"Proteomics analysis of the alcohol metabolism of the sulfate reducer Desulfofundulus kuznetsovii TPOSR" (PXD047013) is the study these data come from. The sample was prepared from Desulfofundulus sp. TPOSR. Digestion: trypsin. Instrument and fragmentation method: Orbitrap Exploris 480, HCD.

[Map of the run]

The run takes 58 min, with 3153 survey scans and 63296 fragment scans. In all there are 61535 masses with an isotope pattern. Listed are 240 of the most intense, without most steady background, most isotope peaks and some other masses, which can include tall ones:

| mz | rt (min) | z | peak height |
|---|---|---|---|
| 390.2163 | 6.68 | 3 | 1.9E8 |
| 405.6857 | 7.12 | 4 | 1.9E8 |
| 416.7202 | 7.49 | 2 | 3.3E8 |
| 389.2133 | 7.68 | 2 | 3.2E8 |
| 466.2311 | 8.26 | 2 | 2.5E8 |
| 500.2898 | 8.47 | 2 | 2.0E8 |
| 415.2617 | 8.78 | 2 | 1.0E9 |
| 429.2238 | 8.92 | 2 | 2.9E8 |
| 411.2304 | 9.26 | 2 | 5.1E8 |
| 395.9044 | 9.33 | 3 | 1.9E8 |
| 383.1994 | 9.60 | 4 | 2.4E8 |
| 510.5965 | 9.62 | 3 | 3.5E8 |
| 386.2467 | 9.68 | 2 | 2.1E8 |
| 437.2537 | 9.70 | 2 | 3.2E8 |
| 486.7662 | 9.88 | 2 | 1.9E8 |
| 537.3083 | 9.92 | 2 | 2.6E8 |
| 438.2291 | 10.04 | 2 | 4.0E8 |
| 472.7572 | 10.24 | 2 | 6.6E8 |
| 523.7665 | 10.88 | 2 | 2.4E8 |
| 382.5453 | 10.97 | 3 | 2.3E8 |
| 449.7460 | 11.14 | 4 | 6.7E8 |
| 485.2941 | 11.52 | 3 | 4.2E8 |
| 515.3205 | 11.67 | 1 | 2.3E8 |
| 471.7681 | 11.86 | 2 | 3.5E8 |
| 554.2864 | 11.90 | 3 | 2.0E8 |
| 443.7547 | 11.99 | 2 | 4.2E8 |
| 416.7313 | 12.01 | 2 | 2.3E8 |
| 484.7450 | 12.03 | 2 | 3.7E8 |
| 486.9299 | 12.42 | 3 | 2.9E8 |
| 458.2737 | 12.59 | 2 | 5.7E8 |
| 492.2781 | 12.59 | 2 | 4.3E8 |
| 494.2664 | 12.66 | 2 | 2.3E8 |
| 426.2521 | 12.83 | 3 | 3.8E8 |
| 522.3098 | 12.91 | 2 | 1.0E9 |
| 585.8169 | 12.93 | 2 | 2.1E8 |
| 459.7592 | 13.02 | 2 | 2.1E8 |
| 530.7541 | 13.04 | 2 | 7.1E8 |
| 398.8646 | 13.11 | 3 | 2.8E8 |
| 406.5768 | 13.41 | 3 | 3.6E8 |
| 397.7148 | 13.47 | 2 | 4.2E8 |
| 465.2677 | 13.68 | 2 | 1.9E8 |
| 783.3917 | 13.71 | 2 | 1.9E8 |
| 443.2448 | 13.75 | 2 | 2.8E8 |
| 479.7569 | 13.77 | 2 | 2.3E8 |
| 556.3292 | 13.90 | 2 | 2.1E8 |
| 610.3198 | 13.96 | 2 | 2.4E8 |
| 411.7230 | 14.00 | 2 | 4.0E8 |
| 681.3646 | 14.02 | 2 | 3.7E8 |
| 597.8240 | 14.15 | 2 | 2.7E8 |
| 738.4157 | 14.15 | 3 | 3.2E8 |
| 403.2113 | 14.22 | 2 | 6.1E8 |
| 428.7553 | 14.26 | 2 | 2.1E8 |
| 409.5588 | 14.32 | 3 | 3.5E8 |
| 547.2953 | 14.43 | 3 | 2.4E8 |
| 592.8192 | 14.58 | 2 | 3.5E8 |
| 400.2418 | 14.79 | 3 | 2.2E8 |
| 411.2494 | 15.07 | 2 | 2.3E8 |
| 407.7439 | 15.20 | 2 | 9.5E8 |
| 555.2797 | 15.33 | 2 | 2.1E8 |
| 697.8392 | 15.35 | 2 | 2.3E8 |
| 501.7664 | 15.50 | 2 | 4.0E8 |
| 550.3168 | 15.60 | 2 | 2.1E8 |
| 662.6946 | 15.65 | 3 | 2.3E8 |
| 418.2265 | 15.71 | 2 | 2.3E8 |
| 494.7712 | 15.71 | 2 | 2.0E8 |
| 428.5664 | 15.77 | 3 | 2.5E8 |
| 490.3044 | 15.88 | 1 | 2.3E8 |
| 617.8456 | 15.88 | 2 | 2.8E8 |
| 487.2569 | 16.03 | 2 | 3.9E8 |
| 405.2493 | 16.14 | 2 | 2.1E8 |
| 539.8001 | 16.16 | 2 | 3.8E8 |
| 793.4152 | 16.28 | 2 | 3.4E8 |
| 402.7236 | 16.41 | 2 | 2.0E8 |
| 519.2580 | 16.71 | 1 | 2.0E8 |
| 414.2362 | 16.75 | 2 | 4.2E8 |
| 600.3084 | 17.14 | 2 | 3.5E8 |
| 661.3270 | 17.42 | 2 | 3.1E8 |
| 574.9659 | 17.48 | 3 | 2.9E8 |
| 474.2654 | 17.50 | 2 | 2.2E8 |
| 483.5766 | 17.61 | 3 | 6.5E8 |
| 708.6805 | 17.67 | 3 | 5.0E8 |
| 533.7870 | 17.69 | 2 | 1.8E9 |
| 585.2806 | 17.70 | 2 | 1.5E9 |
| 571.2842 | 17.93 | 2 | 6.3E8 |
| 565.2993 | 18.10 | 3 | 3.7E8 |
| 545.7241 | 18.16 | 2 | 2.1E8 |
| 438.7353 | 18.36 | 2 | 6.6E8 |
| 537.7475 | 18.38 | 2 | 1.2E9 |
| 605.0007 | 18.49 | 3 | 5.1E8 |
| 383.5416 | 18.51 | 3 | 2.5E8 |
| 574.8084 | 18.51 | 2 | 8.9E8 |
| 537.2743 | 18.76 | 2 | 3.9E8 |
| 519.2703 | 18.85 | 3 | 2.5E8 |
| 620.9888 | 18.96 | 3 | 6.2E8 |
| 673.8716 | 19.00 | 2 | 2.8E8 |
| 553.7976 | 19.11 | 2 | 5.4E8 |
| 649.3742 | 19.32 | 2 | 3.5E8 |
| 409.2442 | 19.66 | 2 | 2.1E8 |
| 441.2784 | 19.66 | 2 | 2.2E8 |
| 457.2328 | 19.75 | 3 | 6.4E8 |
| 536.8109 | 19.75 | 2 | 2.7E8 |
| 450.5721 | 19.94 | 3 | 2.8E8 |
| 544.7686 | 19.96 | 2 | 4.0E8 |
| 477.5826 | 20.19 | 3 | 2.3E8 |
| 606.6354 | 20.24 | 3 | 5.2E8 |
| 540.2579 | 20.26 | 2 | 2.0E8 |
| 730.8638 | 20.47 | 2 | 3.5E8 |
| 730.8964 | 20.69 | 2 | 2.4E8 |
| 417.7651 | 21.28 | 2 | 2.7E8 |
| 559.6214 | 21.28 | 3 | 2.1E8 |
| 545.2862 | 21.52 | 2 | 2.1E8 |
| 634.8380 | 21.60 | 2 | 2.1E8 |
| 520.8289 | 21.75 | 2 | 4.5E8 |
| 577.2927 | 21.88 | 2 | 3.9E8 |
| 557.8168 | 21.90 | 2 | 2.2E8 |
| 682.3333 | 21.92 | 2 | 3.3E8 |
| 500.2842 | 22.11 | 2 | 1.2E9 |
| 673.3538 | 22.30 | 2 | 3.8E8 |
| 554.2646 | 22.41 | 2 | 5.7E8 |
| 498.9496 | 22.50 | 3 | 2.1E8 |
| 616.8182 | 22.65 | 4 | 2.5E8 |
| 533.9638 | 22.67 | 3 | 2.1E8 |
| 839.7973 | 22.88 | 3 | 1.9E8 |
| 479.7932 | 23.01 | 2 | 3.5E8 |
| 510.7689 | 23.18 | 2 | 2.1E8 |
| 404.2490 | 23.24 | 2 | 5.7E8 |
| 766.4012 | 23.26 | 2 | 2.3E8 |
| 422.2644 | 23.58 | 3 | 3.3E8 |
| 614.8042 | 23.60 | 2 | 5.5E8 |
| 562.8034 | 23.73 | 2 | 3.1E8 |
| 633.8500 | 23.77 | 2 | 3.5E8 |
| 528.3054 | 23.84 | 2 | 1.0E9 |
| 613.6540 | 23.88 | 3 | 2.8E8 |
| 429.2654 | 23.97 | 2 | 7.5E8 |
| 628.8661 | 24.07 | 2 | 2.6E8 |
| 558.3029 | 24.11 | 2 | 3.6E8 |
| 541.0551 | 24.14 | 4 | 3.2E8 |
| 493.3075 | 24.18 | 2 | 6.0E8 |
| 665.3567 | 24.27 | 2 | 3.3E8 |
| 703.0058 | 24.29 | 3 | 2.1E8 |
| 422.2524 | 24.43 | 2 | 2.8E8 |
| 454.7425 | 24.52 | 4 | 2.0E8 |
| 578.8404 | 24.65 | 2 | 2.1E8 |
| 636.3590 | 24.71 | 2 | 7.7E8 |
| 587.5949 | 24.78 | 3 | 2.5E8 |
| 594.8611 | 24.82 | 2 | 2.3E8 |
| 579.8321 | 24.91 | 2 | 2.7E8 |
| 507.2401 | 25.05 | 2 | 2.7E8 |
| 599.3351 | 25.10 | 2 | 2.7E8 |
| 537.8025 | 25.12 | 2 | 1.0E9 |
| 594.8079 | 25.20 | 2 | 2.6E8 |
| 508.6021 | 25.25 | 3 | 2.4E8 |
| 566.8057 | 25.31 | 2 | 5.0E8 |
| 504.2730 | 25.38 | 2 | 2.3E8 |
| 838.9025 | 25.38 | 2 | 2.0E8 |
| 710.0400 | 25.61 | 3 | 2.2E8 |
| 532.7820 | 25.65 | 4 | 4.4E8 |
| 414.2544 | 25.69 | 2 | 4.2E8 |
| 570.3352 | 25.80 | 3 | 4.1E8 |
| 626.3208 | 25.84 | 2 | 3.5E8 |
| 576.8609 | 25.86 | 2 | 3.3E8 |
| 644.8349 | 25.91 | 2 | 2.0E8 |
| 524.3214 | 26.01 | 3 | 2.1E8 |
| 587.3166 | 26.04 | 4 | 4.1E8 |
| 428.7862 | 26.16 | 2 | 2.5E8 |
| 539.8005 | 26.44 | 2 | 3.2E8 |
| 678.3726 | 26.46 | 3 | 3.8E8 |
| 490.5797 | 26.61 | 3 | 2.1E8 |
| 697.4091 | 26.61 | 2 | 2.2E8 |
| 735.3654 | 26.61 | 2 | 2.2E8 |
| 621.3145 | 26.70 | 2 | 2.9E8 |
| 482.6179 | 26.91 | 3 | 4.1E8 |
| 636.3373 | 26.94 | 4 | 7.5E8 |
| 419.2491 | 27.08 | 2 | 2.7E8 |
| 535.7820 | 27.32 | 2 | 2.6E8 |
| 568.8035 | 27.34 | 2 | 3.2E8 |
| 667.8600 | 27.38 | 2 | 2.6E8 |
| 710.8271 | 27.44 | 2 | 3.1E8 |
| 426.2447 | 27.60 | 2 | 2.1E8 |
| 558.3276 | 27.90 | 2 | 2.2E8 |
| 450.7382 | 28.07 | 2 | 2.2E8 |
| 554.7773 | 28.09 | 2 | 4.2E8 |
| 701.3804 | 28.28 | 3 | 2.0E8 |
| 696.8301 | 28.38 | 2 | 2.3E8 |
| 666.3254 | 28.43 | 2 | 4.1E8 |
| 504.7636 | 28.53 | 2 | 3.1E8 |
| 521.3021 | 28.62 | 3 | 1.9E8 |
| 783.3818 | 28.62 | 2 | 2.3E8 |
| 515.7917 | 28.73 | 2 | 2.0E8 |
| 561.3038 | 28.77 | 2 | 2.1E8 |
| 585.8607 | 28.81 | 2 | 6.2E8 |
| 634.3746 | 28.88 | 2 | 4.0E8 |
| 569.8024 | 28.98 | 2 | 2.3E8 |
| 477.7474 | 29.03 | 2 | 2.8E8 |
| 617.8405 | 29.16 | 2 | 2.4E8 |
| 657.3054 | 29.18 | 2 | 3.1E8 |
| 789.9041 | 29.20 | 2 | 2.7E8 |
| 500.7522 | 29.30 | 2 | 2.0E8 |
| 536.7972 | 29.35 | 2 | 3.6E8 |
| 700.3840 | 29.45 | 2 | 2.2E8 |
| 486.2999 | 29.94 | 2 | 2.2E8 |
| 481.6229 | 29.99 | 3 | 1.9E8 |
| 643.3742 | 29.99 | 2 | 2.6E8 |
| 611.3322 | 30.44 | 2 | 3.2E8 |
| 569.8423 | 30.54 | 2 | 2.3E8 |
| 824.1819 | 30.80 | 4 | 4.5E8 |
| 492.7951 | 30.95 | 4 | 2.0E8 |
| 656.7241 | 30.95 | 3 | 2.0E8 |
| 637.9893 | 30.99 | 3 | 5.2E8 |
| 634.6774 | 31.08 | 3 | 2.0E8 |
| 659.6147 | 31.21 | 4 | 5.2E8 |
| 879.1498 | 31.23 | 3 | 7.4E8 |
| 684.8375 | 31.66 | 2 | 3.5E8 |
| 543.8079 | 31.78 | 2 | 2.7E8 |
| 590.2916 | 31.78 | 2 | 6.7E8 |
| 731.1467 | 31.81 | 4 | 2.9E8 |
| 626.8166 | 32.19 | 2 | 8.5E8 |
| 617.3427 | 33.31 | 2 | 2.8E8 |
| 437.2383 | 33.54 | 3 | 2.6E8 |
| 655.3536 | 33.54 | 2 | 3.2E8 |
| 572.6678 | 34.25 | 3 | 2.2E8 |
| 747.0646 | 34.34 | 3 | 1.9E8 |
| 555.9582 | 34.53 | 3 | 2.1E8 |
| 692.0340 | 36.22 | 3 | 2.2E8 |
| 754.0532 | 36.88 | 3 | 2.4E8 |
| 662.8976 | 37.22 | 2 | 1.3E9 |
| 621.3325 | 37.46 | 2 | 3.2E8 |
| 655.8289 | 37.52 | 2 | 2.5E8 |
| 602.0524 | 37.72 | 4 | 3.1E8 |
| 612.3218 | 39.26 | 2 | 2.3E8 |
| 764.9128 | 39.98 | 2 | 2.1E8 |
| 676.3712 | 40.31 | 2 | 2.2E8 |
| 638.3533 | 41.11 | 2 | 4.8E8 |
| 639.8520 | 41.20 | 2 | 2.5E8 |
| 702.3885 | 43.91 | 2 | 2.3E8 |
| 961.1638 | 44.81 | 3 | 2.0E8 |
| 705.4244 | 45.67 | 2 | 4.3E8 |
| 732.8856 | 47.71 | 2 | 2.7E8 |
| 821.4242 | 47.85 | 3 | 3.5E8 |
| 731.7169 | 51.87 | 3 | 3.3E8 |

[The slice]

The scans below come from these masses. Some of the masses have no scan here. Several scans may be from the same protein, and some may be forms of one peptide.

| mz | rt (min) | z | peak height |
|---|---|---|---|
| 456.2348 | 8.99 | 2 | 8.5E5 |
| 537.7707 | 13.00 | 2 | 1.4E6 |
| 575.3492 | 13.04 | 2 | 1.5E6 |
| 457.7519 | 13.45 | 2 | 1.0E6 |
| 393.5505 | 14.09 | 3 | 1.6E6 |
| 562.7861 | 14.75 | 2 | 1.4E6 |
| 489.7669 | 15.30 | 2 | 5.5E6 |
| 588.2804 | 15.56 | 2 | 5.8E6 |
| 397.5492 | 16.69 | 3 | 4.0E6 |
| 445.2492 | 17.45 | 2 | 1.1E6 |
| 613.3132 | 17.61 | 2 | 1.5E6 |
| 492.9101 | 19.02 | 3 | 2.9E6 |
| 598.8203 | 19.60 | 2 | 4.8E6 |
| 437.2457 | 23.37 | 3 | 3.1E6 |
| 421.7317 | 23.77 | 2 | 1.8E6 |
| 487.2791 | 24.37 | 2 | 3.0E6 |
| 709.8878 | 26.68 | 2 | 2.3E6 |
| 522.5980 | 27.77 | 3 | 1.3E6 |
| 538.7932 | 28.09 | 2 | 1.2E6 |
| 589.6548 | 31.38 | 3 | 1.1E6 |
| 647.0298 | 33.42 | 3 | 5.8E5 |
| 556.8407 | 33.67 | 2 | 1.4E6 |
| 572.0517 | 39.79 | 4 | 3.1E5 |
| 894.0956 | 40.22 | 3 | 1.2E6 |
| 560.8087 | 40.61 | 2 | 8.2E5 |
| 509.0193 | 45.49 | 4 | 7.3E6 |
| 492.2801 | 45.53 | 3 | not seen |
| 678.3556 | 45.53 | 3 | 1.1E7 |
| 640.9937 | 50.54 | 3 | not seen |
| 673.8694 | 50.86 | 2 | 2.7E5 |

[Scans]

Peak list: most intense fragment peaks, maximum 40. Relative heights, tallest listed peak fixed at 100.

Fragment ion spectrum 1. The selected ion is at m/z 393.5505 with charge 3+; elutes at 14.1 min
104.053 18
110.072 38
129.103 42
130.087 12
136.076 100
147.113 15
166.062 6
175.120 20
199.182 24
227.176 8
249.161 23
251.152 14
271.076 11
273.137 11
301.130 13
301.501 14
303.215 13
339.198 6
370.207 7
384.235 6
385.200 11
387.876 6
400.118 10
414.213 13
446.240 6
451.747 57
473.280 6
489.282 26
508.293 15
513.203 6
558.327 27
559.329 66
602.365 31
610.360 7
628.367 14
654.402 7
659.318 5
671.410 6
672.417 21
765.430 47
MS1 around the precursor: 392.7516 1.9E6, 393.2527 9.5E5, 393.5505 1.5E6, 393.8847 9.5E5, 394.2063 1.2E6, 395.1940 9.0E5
Likeliest peptide: YLHYLGEKR
Conf.: very high, 99%
What each peak is: immonium H (110.07) | immonium Y (136.08) | y1 (175.12) | a2 (249.16) | int. LH (251.15) | int. HY-CO (273.14) | int. HY (301.13) | y7^3 (301.50) | y2 (303.22) | y8^3 (339.20) | precursor-NH3^3 (387.88) | b3 (414.21) | y7^2 (451.75) | y4 (489.28) | y8^2 (508.29) | y5 (602.37) | y6 (765.43)

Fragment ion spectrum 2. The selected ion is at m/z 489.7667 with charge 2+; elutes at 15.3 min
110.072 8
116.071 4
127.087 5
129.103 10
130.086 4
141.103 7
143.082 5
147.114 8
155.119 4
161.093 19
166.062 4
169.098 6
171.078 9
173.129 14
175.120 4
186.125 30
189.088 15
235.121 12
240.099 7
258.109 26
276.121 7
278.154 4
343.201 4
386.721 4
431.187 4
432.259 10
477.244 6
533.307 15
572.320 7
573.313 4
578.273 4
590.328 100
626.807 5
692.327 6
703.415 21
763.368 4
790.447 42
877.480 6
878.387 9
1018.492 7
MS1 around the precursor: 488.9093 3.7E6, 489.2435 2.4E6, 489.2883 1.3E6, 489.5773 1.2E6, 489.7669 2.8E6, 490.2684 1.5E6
Likeliest peptide: TSSIGTGSRL
Conf.: very high, 99%
What each peak is: a2 (161.09) | b2-H2O (171.08) | b2 (189.09) | b3-H2O (258.11) | b3 (276.12) | y8-H2O^2 (386.72) | y4 (432.26) | y5 (533.31) | y6-H2O (572.32) | y6 (590.33) | y7 (703.42) | y8 (790.45) | y9 (877.48)

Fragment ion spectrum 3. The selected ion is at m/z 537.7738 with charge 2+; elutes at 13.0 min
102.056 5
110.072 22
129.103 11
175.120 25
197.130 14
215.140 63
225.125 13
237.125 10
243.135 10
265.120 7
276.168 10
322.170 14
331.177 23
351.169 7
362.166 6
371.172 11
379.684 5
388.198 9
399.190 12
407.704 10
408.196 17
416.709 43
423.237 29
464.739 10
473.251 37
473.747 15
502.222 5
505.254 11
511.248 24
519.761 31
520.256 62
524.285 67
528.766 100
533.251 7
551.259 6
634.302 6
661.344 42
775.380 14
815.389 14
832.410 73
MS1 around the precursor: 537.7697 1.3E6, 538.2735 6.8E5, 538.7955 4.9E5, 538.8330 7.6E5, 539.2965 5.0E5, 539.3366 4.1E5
Likeliest peptide: ELGNHTFTR
Conf.: very high, 99%
What each peak is: a1 (102.06) | immonium H (110.07) | y1 (175.12) | a2 (215.14) | b2-H2O (225.13) | b2 (243.14) | y2 (276.17) | y5-H2O^2 (322.17) | y5^2 (331.18) | y6-NH3^2 (379.68) | y6^2 (388.20) | y7-H2O^2 (407.70) | y7-NH3^2 (408.20) | y7^2 (416.71) | y3 (423.24) | y8-NH3^2 (464.74) | y8^2 (473.25) | y4 (524.29) | precursor-H2O^2 (528.77) | b5-H2O (533.25) | b5 (551.26) | b6-H2O (634.30) | y5 (661.34) | y7-NH3 (815.39) | y7 (832.41)

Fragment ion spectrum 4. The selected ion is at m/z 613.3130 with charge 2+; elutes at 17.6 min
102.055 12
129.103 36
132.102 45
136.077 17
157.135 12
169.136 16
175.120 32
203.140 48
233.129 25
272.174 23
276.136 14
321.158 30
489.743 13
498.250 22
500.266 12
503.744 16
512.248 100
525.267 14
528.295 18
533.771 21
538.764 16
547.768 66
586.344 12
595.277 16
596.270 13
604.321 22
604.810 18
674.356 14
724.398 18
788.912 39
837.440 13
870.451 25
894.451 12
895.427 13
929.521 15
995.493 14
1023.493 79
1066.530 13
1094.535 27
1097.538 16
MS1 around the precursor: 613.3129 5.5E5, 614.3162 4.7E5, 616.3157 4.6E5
Likeliest peptide: KYRPEYGEAL
Conf.: high, 90%
What each peak is: immonium E (102.06) | y1 (132.10) | immonium Y (136.08) | y2 (203.14) | b8-NH3^2 (503.74) | b8^2 (512.25) | b4-NH3 (528.30) | b9-H2O^2 (538.76) | b9^2 (547.77) | precursor-NH3^2 (604.81) | b5 (674.36) | b6 (837.44) | b7 (894.45) | a8 (995.49) | b8 (1023.49) | a9 (1066.53) | b9 (1094.54) | y9 (1097.54)

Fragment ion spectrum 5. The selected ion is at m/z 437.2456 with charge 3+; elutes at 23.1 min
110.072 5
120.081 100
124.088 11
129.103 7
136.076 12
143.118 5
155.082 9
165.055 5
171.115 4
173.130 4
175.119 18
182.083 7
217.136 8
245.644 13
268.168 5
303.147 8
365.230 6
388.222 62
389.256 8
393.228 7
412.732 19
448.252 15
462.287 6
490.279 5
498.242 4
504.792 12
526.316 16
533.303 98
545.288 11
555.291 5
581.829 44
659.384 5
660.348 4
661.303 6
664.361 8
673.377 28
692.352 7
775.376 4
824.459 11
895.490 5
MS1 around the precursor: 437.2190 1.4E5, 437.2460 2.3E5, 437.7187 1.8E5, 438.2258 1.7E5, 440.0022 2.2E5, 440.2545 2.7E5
Likeliest peptide: FPK[+42.0106]AMVGAYKR
Conf.: low, 50%
What each peak is: immonium F (120.08) | immonium Y (136.08) | immonium K(ac) (143.12) | y1 (175.12) | a2 (217.14) | int. PK[+42.0106] (268.17) | y10^3 (388.22) | y7^2 (412.73) | y8^2 (448.25) | y9^2 (533.30) | y10^2 (581.83) | y7 (824.46) | y8 (895.49)

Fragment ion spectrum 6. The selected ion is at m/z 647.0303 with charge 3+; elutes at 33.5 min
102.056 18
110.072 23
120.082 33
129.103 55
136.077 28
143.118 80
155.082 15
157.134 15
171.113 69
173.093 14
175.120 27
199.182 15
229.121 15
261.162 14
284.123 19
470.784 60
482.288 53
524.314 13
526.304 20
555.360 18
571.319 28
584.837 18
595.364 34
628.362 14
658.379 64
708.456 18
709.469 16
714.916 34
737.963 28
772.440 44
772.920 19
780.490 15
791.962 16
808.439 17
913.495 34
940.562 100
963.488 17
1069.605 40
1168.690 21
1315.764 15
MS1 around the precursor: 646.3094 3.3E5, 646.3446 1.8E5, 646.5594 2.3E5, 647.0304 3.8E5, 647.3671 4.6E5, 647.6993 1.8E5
Likeliest peptide: IGGPADIFVEPAGVKELAR
Conf.: very high, 99%
What each peak is: immonium E (102.06) | immonium F (120.08) | a2 (143.12) | int. GP (155.08) | b2 (171.11) | y1 (175.12) | int. DI (229.12) | int. IF (261.16) | int. PAD (284.12) | y9^2 (470.78) | y10-H2O^2 (526.30) | y16^3 (571.32) | y11^2 (584.84) | y12^2 (658.38) | y13^2 (714.92) | y14^2 (772.44) | y18^2 (913.50) | y9 (940.56) | y10 (1069.61) | y11 (1168.69)

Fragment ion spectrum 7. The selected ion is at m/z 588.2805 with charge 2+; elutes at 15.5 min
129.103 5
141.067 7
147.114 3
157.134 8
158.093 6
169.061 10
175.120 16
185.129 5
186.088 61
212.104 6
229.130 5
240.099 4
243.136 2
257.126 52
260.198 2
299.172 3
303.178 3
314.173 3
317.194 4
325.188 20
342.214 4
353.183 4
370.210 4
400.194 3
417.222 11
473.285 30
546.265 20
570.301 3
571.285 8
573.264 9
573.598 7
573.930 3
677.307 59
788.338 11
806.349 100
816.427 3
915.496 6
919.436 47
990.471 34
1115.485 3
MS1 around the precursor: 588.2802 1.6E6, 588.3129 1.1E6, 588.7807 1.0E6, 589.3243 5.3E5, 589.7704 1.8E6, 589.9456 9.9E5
Likeliest peptide: no reliable match

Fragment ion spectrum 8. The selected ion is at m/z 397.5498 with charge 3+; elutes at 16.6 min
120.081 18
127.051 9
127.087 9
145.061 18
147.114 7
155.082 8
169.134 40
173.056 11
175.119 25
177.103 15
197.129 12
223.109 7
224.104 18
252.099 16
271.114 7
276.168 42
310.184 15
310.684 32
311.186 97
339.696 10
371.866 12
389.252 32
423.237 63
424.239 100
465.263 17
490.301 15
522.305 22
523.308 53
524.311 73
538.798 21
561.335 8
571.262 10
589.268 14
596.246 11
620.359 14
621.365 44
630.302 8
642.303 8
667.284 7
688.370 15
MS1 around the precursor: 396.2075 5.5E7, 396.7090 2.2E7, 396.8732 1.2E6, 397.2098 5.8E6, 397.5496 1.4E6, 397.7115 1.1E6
Likeliest peptide: NFRPDATLTR
Conf.: very high, 99%
What each peak is: immonium F (120.08) | y1 (175.12) | y2 (276.17) | y3 (389.25) | y8^2 (465.26) | y4 (490.30) | y9^2 (538.80) | y5 (561.34) | b5 (630.30)

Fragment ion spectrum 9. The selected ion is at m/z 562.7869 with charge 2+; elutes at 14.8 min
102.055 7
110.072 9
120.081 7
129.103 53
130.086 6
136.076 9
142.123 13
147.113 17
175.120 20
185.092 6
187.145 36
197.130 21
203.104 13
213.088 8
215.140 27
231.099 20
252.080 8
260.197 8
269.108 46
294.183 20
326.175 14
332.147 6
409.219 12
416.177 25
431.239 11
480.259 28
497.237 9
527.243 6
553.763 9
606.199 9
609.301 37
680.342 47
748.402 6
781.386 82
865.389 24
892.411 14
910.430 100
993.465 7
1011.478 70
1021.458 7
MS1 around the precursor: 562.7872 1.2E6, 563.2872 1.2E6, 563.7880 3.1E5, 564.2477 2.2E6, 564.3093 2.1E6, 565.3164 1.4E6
Likeliest peptide: ITETAEAYAR
Conf.: very high, 99%
What each peak is: immonium E (102.06) | immonium Y (136.08) | y1 (175.12) | a2 (187.15) | b2-H2O (197.13) | int. TE-CO (203.10) | int. TE-H2O (213.09) | b2 (215.14) | int. TE (231.10) | b3-H2O (326.18) | int. TET (332.15) | y3 (409.22) | y4 (480.26) | y9-H2O^2 (497.24) | y5 (609.30) | y6 (680.34) | y7 (781.39) | y8-H2O (892.41) | y8 (910.43) | y9-H2O (993.47) | y9 (1011.48)

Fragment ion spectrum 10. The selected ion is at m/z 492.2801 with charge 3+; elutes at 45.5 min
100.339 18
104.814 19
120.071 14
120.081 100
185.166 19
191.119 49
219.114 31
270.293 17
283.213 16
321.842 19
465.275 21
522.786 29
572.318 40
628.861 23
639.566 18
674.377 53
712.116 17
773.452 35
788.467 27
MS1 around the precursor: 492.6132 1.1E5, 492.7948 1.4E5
Likeliest peptide: FALVDGVVSFHRK
Conf.: very high, 99%
What each peak is: immonium F (120.08) | a2 (191.12) | b2 (219.11) | y8^2 (465.28) | y9^2 (522.79) | y10^2 (572.32) | y11^2 (628.86) | y5 (674.38) | y6 (773.45)

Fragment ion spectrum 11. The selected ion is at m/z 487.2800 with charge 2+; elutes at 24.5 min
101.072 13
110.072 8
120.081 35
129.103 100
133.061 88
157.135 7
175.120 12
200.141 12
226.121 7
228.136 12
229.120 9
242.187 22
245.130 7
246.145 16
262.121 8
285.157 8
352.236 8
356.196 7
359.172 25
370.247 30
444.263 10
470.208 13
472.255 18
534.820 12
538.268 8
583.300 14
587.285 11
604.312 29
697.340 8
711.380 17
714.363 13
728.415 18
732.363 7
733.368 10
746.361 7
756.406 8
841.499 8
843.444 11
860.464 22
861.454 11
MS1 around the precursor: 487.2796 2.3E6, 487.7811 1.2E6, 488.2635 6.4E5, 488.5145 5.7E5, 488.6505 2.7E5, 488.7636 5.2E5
Likeliest peptide: IKQPFNLN
Conf.: very high, 99%
What each peak is: immonium Q (101.07) | immonium F (120.08) | y1 (133.06) | int. QP (226.12) | y2-H2O (228.14) | y2-NH3 (229.12) | b2 (242.19) | int. PF (245.13) | y2 (246.15) | int. FN (262.12) | b3-H2O (352.24) | b6-NH3^2 (356.20) | int. PFN (359.17) | b3 (370.25) | int. PFNL (472.26) | y5-NH3 (587.29) | y5 (604.31) | b6-NH3 (711.38) | b6 (728.42) | y6 (732.36) | b7 (841.50) | y7-NH3 (843.44) | y7 (860.46)

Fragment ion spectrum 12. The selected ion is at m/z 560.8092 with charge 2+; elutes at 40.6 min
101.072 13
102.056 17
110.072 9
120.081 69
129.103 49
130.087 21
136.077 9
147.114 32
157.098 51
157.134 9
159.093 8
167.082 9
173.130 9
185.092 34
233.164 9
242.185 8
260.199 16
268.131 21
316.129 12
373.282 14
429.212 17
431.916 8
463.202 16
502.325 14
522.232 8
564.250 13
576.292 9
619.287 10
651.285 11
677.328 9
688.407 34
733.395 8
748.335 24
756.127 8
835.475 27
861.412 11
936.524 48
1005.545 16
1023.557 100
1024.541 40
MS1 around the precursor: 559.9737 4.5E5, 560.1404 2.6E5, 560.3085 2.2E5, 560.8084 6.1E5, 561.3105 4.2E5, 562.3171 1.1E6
Likeliest peptide: PSTFWELIK
Conf.: very high, 99%
What each peak is: immonium E (102.06) | immonium F (120.08) | y1-H2O (129.10) | y1-NH3 (130.09) | y1 (147.11) | a2 (157.10) | immonium W (159.09) | b2-H2O (167.08) | b2 (185.09) | y2-H2O (242.19) | y2 (260.20) | b3-H2O (268.13) | int. WE (316.13) | y3 (373.28) | int. WEL (429.21) | int. FWE (463.20) | y4 (502.33) | int. TFWE (564.25) | b5 (619.29) | y5 (688.41) | b6 (748.34) | y6 (835.48) | b7 (861.41) | y7 (936.52) | y8-H2O (1005.55) | y8 (1023.56)

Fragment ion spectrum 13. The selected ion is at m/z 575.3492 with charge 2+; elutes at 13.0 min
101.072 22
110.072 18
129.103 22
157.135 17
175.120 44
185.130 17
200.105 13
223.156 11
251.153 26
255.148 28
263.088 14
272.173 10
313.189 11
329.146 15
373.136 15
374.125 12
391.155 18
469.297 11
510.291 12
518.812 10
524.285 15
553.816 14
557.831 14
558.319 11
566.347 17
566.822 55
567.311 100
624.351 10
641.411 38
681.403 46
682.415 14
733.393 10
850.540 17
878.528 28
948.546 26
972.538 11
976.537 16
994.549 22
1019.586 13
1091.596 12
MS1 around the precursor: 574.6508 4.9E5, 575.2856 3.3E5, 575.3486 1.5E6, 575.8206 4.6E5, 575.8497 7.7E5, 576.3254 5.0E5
Likeliest peptide: IAGARPVNVPR
Conf.: very high, 99%
What each peak is: a2 (157.14) | y1 (175.12) | b2 (185.13) | int. AGA (200.11) | y2-NH3 (255.15) | y2 (272.17) | b4 (313.19) | b5 (469.30) | y10-NH3^2 (510.29) | y10^2 (518.81) | b6 (566.35) | y6 (681.40) | b9 (878.53) | y9-NH3 (948.55) | y10-NH3 (1019.59)

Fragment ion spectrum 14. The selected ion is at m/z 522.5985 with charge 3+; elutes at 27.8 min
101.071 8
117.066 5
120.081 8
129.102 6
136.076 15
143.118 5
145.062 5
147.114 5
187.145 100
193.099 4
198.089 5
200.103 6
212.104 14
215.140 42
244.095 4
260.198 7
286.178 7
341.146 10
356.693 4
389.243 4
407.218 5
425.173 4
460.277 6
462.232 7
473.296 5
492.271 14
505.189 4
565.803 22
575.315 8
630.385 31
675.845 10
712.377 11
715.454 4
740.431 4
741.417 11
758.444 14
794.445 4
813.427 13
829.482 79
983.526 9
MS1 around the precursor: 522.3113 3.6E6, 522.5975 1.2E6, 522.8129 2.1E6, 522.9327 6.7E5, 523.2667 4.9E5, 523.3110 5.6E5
Likeliest peptide: GSAGYFGLTHLEASR
Conf.: very high, 99%
What each peak is: a2 (117.07) | immonium F (120.08) | immonium Y (136.08) | b2 (145.06) | b3-H2O (198.09) | y6^2 (356.69) | y7^2 (407.22) | y4 (462.23) | y9^2 (492.27) | y10^2 (565.80) | y5 (575.32) | y12^2 (675.85) | y6 (712.38) | y7 (813.43) | y9 (983.53)
Probable second peptide in the scan: TLAQGLAELK (2+), giving y1 (147.11) | b2 (215.14) | y2 (260.20) | b3 (286.18) | y3 (389.24) | y4 (460.28) | y6 (630.39) | y7 (758.44) | y8 (829.48)

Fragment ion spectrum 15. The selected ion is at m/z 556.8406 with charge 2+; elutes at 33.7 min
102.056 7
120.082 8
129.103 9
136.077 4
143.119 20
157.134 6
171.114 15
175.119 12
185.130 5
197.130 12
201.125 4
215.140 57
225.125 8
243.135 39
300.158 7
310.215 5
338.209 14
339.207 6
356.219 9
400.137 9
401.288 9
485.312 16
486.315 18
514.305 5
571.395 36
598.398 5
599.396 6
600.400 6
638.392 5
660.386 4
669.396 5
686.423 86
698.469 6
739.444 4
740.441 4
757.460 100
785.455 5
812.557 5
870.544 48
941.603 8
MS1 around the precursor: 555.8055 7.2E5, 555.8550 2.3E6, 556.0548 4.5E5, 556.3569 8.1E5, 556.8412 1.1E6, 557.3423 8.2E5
Likeliest peptide: ELLAN[+0.9840]GILIR
Conf.: very high, 99%
What each peak is: a1 (102.06) | int. GI-CO (143.12) | int. LA-CO (157.13) | int. GI (171.11) | y1 (175.12) | int. LA (185.13) | a2 (215.14) | b2-H2O (225.13) | b2 (243.14) | int. LAN[+0.9840] (300.16) | b3-H2O (338.21) | b3 (356.22) | y3 (401.29) | y5 (571.40) | y6-NH3 (669.40) | y6 (686.42) | y7 (757.46) | y8 (870.54)

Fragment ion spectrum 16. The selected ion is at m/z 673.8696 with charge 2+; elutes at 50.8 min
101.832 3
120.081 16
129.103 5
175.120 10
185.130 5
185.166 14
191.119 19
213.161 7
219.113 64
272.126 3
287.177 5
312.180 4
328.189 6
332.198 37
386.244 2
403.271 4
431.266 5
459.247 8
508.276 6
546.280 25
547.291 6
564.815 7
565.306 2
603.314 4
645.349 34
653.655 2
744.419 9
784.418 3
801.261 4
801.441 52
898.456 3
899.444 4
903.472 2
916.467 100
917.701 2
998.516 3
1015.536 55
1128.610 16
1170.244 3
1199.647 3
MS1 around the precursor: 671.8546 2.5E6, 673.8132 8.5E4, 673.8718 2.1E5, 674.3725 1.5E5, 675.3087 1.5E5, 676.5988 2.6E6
Relative to scan 10, the neutral mass is about 128.09 Da lighter. Recurring here: scan 10's b2. Moved by the same mass, divided by the ion's charge: scan 10's y5 to 546.28 (y4 here), y6 to 645.35 (y5 here), y10^2 to 508.28 (y9^2 here), y11^2 to 564.82 (y10^2 here).
Likeliest peptide: FALVDGVVSFHR
Conf.: very high, 99%
What each peak is: immonium F (120.08) | y1 (175.12) | int. AL (185.13) | int. LV-CO (185.17) | a2 (191.12) | int. LV (213.16) | b2 (219.11) | int. VDG (272.13) | y2 (312.18) | int. LVD (328.19) | b3 (332.20) | a4 (403.27) | b4 (431.27) | y3 (459.25) | y9^2 (508.28) | y4 (546.28) | y10^2 (564.82) | b6 (603.31) | y5 (645.35) | y6 (744.42) | y7-NH3 (784.42) | y8-H2O (898.46) | y8-NH3 (899.44) | y8 (916.47) | y9-NH3 (998.52) | y9 (1015.54) | y10 (1128.61) | y11 (1199.65)

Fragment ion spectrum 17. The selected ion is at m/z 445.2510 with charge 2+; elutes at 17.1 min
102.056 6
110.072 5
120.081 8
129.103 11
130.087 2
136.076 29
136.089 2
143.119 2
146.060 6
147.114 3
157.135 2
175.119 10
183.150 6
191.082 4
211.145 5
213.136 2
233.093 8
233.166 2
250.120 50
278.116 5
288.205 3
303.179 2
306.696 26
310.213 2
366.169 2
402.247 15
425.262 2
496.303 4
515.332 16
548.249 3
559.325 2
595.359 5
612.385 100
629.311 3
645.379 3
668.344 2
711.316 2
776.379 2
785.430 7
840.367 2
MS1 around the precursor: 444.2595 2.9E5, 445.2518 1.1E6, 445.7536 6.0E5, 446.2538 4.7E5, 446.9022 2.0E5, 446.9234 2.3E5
Likeliest peptide: NYPLVQR
Conf.: very high, 99%
What each peak is: immonium Y (136.08) | y1 (175.12) | int. PL-CO (183.15) | int. PL (211.15) | a2 (250.12) | b2 (278.12) | y2 (303.18) | y5^2 (306.70) | int. PLV (310.21) | y3 (402.25) | y4 (515.33) | y5-NH3 (595.36) | y5 (612.39)

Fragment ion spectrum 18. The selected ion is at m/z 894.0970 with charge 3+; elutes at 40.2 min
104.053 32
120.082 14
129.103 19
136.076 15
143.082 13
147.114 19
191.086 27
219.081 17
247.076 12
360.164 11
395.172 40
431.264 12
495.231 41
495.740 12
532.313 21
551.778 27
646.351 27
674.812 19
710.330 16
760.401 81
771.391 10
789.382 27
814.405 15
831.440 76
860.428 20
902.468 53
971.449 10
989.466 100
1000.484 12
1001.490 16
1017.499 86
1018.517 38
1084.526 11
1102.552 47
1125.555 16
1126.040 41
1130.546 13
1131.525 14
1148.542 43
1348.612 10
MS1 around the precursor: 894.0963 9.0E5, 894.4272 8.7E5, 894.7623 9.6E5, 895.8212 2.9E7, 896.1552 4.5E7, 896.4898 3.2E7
Likeliest peptide: unknown

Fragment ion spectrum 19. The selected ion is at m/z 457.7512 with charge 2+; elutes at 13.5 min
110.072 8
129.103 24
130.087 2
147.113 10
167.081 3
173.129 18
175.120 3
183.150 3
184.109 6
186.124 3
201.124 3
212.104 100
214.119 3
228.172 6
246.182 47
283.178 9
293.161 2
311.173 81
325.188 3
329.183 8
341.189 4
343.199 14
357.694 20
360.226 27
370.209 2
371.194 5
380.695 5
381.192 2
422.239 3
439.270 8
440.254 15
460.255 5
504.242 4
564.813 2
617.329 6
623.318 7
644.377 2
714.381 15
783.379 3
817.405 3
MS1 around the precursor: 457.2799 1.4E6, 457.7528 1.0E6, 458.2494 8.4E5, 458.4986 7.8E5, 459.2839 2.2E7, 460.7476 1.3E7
Likeliest peptide: SLPLNNEK
Conf.: moderate, 80%
What each peak is: y1-H2O (129.10) | y1-NH3 (130.09) | y1 (147.11) | a2 (173.13) | b2 (201.12) | y6^2 (357.69) | y4 (504.24) | y5 (617.33) | y6 (714.38)

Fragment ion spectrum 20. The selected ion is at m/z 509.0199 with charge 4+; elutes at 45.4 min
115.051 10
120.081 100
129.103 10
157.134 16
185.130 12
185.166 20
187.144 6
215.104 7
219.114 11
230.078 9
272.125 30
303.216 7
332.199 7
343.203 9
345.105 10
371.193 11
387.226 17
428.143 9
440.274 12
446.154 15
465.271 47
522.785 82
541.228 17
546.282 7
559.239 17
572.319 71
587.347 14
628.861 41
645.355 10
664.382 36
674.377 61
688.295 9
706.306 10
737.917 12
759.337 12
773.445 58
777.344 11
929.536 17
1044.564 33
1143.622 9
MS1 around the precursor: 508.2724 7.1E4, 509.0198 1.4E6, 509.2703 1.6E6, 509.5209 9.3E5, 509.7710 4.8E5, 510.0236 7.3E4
Against scan 10, the neutral mass is about 558.23 Da heavier. The peaks in common include scan 10's y5, y6, y8^2, y9^2, y10^2 and y11^2. Shifted by that mass: scan 10's b2 to 777.34 (b8 here).
Likeliest peptide: GGDDTLFALVDGVVSFHRK
Conf.: very high, 99%
What each peak is: b2 (115.05) | immonium F (120.08) | y1-H2O (129.10) | int. AL-CO (157.13) | int. AL (185.13) | int. VD (215.10) | int. FA (219.11) | b3 (230.08) | int. VDG (272.13) | y2 (303.22) | int. LFA (332.20) | b4 (345.11) | int. VDGV (371.19) | y6^2 (387.23) | b5-H2O (428.14) | y3 (440.27) | b5 (446.15) | y8^2 (465.27) | y9^2 (522.79) | b6-H2O (541.23) | b6 (559.24) | y10^2 (572.32) | y4 (587.35) | y11^2 (628.86) | y12^2 (664.38) | y5 (674.38) | b7-H2O (688.30) | b7 (706.31) | y13^2 (737.92) | b8-H2O (759.34) | y6 (773.45) | b8 (777.34) | y8 (929.54) | y9 (1044.56) | y10 (1143.62)

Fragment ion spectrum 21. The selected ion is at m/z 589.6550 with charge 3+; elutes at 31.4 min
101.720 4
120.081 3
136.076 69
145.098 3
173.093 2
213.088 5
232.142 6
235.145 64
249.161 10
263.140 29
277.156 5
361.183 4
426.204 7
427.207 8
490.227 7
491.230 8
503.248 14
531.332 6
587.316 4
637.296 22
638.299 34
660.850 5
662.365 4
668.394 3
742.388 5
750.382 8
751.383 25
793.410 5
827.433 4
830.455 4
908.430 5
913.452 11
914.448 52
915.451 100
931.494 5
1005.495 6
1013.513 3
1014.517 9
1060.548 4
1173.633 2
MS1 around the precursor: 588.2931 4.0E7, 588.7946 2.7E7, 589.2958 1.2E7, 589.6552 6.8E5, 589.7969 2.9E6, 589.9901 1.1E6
Likeliest peptide: LGIYFLE[+14.0157]SGASQRPSK
Conf.: very low, 20%
Other candidates: LGIYFLESGASQR[+14.0157]PSK [very low, 10%]
Localization is not certain.
What each peak is under the best match: immonium F (120.08) | immonium Y (136.08) | y11^2 (587.32) | y12^2 (660.85) | y13^2 (742.39) | y15^2 (827.43) | y8 (830.46) | y10 (1060.55) | y11 (1173.63)

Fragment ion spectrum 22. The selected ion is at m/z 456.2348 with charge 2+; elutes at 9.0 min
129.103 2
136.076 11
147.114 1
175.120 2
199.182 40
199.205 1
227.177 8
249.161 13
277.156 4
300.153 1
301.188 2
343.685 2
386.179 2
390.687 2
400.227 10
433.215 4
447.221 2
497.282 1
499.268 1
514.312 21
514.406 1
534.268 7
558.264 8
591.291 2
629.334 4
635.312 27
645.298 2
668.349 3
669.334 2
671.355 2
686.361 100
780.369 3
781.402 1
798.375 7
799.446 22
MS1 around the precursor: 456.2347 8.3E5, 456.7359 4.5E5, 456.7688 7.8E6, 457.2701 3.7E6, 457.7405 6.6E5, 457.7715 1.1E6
Likeliest peptide: LYTTGSNR
Conf.: high, 90%
What each peak is: immonium Y (136.08) | y1 (175.12) | a2 (249.16) | b2 (277.16) | y7-H2O^2 (390.69) | y4 (433.22) | y5 (534.27) | y6 (635.31) | y7-H2O (780.37) | y7 (798.38)

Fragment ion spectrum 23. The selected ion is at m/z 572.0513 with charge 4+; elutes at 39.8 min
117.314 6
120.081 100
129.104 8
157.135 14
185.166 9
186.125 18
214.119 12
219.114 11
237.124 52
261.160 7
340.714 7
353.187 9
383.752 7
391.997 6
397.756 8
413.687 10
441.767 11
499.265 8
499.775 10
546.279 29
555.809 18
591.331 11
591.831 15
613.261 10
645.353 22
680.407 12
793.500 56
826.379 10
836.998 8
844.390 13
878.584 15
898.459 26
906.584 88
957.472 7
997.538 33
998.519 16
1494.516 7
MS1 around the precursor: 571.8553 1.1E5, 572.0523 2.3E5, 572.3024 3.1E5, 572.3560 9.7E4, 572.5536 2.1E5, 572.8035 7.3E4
Likeliest peptide: NVGKGGDDTLFALVD[-18.0106]GVVSFHR
Conf.: low, 40%
What each peak is: immonium F (120.08) | a2 (186.13) | b2 (214.12) | int. FA (219.11) | int. LF (261.16) | int. VD[-18.0106]GV (353.19) | b9-H2O^2 (413.69) | y9^2 (499.27) | y4 (546.28) | y10^2 (555.81) | y11^2 (591.33) | y11^2+i (591.83) | y5 (645.35) | b9-H2O (826.38) | b9 (844.39) | y8 (898.46) | b10 (957.47) | y9 (997.54)

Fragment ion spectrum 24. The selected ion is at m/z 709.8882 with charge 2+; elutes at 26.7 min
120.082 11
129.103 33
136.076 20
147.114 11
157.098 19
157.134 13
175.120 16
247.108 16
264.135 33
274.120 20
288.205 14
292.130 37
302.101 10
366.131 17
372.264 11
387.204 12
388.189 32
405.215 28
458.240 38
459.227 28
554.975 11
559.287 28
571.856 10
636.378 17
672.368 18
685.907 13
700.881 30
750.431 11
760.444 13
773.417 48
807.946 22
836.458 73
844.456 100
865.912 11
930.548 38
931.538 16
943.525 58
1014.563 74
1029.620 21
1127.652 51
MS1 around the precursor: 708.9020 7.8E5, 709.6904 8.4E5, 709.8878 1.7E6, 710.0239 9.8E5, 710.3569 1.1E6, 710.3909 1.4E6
Likeliest peptide: QYIAVATLTPGER
Conf.: very high, 99%
What each peak is: immonium Y (136.08) | y1 (175.12) | a2 (264.14) | b2-H2O (274.12) | b2 (292.13) | b3-NH3 (388.19) | b3 (405.22) | y4 (458.24) | b4-NH3 (459.23) | y5 (559.29) | y6 (672.37) | precursor-H2O^2 (700.88) | y7 (773.42) | y8 (844.46) | y9 (943.53) | y10 (1014.56) | y11 (1127.65)

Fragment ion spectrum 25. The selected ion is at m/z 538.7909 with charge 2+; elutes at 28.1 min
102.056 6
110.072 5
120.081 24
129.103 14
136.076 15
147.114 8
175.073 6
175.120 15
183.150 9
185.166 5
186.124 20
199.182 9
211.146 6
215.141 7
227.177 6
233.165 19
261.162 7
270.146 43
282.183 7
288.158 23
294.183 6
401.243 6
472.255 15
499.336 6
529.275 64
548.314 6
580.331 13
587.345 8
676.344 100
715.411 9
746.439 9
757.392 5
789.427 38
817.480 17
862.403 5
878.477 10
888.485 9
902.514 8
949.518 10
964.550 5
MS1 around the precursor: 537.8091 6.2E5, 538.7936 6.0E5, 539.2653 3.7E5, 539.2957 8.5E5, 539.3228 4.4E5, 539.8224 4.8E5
Likeliest peptide: none found

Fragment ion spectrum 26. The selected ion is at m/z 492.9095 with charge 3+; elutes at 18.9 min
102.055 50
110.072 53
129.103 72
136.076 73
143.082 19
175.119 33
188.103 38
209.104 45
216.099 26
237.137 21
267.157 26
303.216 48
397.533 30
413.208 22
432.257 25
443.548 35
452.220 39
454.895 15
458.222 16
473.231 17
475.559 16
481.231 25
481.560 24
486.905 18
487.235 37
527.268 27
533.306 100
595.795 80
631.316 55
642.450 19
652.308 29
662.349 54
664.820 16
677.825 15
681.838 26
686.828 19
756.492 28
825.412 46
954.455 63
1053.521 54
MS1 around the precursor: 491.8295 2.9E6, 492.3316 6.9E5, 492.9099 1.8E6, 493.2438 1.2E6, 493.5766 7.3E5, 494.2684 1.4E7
Likeliest peptide: no reliable match

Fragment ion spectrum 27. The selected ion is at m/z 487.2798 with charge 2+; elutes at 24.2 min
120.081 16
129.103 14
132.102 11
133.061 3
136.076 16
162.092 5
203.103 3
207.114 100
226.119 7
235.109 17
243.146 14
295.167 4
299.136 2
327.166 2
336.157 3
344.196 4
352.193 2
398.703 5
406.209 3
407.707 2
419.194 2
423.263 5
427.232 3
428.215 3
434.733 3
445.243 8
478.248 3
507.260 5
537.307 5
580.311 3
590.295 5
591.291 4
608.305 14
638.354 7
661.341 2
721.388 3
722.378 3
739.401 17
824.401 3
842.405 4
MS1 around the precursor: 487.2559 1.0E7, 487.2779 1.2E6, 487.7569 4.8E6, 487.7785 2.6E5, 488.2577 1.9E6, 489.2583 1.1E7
Likeliest peptide: IKQPFNLN
Conf.: very low, 30%
What each peak is: immonium F (120.08) | y1 (133.06) | y4 (507.26)

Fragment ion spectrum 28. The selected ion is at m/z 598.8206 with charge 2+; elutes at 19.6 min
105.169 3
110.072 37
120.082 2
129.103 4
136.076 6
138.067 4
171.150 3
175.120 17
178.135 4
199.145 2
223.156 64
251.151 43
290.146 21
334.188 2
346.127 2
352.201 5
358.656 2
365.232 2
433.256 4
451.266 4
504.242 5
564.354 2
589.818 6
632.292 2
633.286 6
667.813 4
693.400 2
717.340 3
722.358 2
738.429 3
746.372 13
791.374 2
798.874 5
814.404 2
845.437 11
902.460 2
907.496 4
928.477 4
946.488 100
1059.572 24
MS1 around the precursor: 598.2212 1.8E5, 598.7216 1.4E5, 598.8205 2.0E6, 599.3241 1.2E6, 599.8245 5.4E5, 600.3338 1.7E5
Likeliest peptide: HITVLEVDDR
Conf.: very high, 99%
What each peak is: immonium H (110.07) | y1 (175.12) | a2 (223.16) | b2 (251.15) | y2 (290.15) | b3-H2O (334.19) | b3 (352.20) | b4-H2O (433.26) | b4 (451.27) | y4 (504.24) | b5 (564.35) | precursor-H2O^2 (589.82) | y5 (633.29) | b6 (693.40) | y6 (746.37) | y7 (845.44) | b8 (907.50) | y8-H2O (928.48) | y8 (946.49) | y9 (1059.57)

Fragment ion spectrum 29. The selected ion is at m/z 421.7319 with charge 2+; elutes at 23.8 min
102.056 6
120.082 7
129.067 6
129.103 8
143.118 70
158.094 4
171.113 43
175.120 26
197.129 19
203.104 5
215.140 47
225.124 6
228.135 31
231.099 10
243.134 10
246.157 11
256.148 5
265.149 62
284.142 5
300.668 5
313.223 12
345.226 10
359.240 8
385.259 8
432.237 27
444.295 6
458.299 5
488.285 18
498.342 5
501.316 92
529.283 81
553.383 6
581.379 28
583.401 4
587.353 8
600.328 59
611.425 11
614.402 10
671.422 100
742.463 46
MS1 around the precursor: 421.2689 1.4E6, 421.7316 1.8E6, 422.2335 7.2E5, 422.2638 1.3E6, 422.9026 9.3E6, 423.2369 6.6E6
Likeliest peptide: EIAPWAR
Conf.: high, 95%
What each peak is: a1 (102.06) | y1-NH3 (158.09) | y1 (175.12) | a2 (215.14) | b2-H2O (225.12) | b2 (243.13) | y2 (246.16) | y4^2 (265.15) | y5^2 (300.67) | y3 (432.24) | y5 (600.33)

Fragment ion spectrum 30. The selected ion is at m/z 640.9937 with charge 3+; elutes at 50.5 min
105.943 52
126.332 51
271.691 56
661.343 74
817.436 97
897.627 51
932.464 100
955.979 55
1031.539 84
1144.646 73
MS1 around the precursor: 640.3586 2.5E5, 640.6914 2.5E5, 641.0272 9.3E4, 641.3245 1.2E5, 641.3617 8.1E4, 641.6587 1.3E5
Likeliest peptide: GGDDTLFALVDGVVSFH[+15.9949]R
Conf.: very low, 35%
What each peak is: y5 (661.34) | y7 (817.44) | y8 (932.46) | y9 (1031.54)

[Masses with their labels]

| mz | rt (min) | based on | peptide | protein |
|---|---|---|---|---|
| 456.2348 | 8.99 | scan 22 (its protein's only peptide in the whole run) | LYTTGSNR | DUF4912 domain-containing protein (A0A1M6CB56) (rests on one peptide) |
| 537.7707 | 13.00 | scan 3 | ELGNHTFTR | hisC |
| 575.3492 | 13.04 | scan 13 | IAGARPVNVPR | hisC |
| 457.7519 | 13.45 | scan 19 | SLPLNNEK (uncertain) | Transposase (A0A1M6D6S1), if the peptide is right |
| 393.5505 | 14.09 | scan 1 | YLHYLGEKR | Transposase (A0A1M6D6S1) |
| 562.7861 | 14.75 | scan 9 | ITETAEAYAR | a variant or close relative of Transposase (A0A1M6D6S1) |
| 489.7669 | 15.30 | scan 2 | TSSIGTGSRL | Copper transport outer membrane protein, MctB (A0A1M6I6Y3) |
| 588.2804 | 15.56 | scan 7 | unknown | - |
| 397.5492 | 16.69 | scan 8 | NFRPDATLTR | S8 family serine peptidase (A0A6N7IVK6) |
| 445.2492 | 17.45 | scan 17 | NYPLVQR | bpsA |
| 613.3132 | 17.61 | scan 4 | KYRPEYGEAL | Transposase (A0A1M6D6S1) |
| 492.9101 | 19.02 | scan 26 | unknown | - |
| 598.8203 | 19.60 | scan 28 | HITVLEVDDR | bpsA |
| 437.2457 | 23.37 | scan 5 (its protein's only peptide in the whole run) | FPK[+42.0106]AMVGAYKR (uncertain) | Probable membrane transporter protein (A0A1M6APR0), if the peptide is right (rests on one peptide) |
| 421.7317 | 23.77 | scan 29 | EIAPWAR | S8 family serine peptidase (A0A6N7IVK6) |
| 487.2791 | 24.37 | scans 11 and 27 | IKQPFNLN | hisC |
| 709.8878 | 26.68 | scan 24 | QYIAVATLTPGER | Transposase (A0A1M6D6S1) |
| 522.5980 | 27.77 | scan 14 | GSAGYFGLTHLEASR | bpsA |
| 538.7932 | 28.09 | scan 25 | unknown | - |
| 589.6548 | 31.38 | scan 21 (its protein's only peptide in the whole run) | LGIYFLE[+14.0157]SGASQRPSK (only a guess) | Sugar kinase (A0A6N7IXP6), if the peptide is right (rests on one peptide) |
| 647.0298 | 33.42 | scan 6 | IGGPADIFVEPAGVKELAR | murB |
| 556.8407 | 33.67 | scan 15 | ELLAN[+0.9840]GILIR | hisC |
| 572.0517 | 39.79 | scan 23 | NVGKGGDDTLFALVD[-18.0106]GVVSFHR (only a guess) | rpmA, if the peptide is right |
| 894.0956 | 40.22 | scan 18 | unknown | - |
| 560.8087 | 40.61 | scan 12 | PSTFWELIK | bpsA |
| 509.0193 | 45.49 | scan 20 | GGDDTLFALVDGVVSFHRK | rpmA |
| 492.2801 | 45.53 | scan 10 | FALVDGVVSFHRK | rpmA |
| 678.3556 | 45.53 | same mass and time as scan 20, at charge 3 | GGDDTLFALVDGVVSFHRK | rpmA |
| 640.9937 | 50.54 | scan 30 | GGDDTLFALVDGVVSFH[+15.9949]R (only a guess) | rpmA, if the peptide is right |
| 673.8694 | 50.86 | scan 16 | FALVDGVVSFHR | rpmA |

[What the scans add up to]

- Scans 1, 4, 9 and 24: 4 peptides of Transposase (SAMN02745219_00844, A0A1M6D6S1, Desulfofundulus thermosubterraneus) or of its close relatives. Scan 19 may belong here too.
- Scans 3, 11, 13 and 15: 4 peptides of Histidinol-phosphate aminotransferase (hisC, A0A1M6IUU5, Desulfofundulus thermosubterraneus). These scans cover residues 52-60, 123-133, 242-249 and 314-323 of its 357 residues. Scan 27 may belong here too.
- Scans 8 and 29: 2 peptides of S8 family serine peptidase (GFC01_17090, A0A6N7IVK6, Desulfofundulus thermobenzoicus). These scans cover residues 955-964 and 991-997 of its 1123 residues.
- Scans 10, 16 and 20: 3 peptides of Large ribosomal subunit protein bL27 (rpmA, A0A1M6FIC6, Desulfofundulus thermosubterraneus). These scans cover residues 54-72 of its 89 residues. Scans 23 and 30 may belong here too.
- Scans 12, 14, 17 and 28: 4 peptides of N(4)-bis(aminopropyl)spermidine synthase (bpsA, A0A1M6B2Q3, Desulfofundulus thermosubterraneus). These scans cover residues 18-26, 162-171, 236-250 and 288-294 of its 345 residues.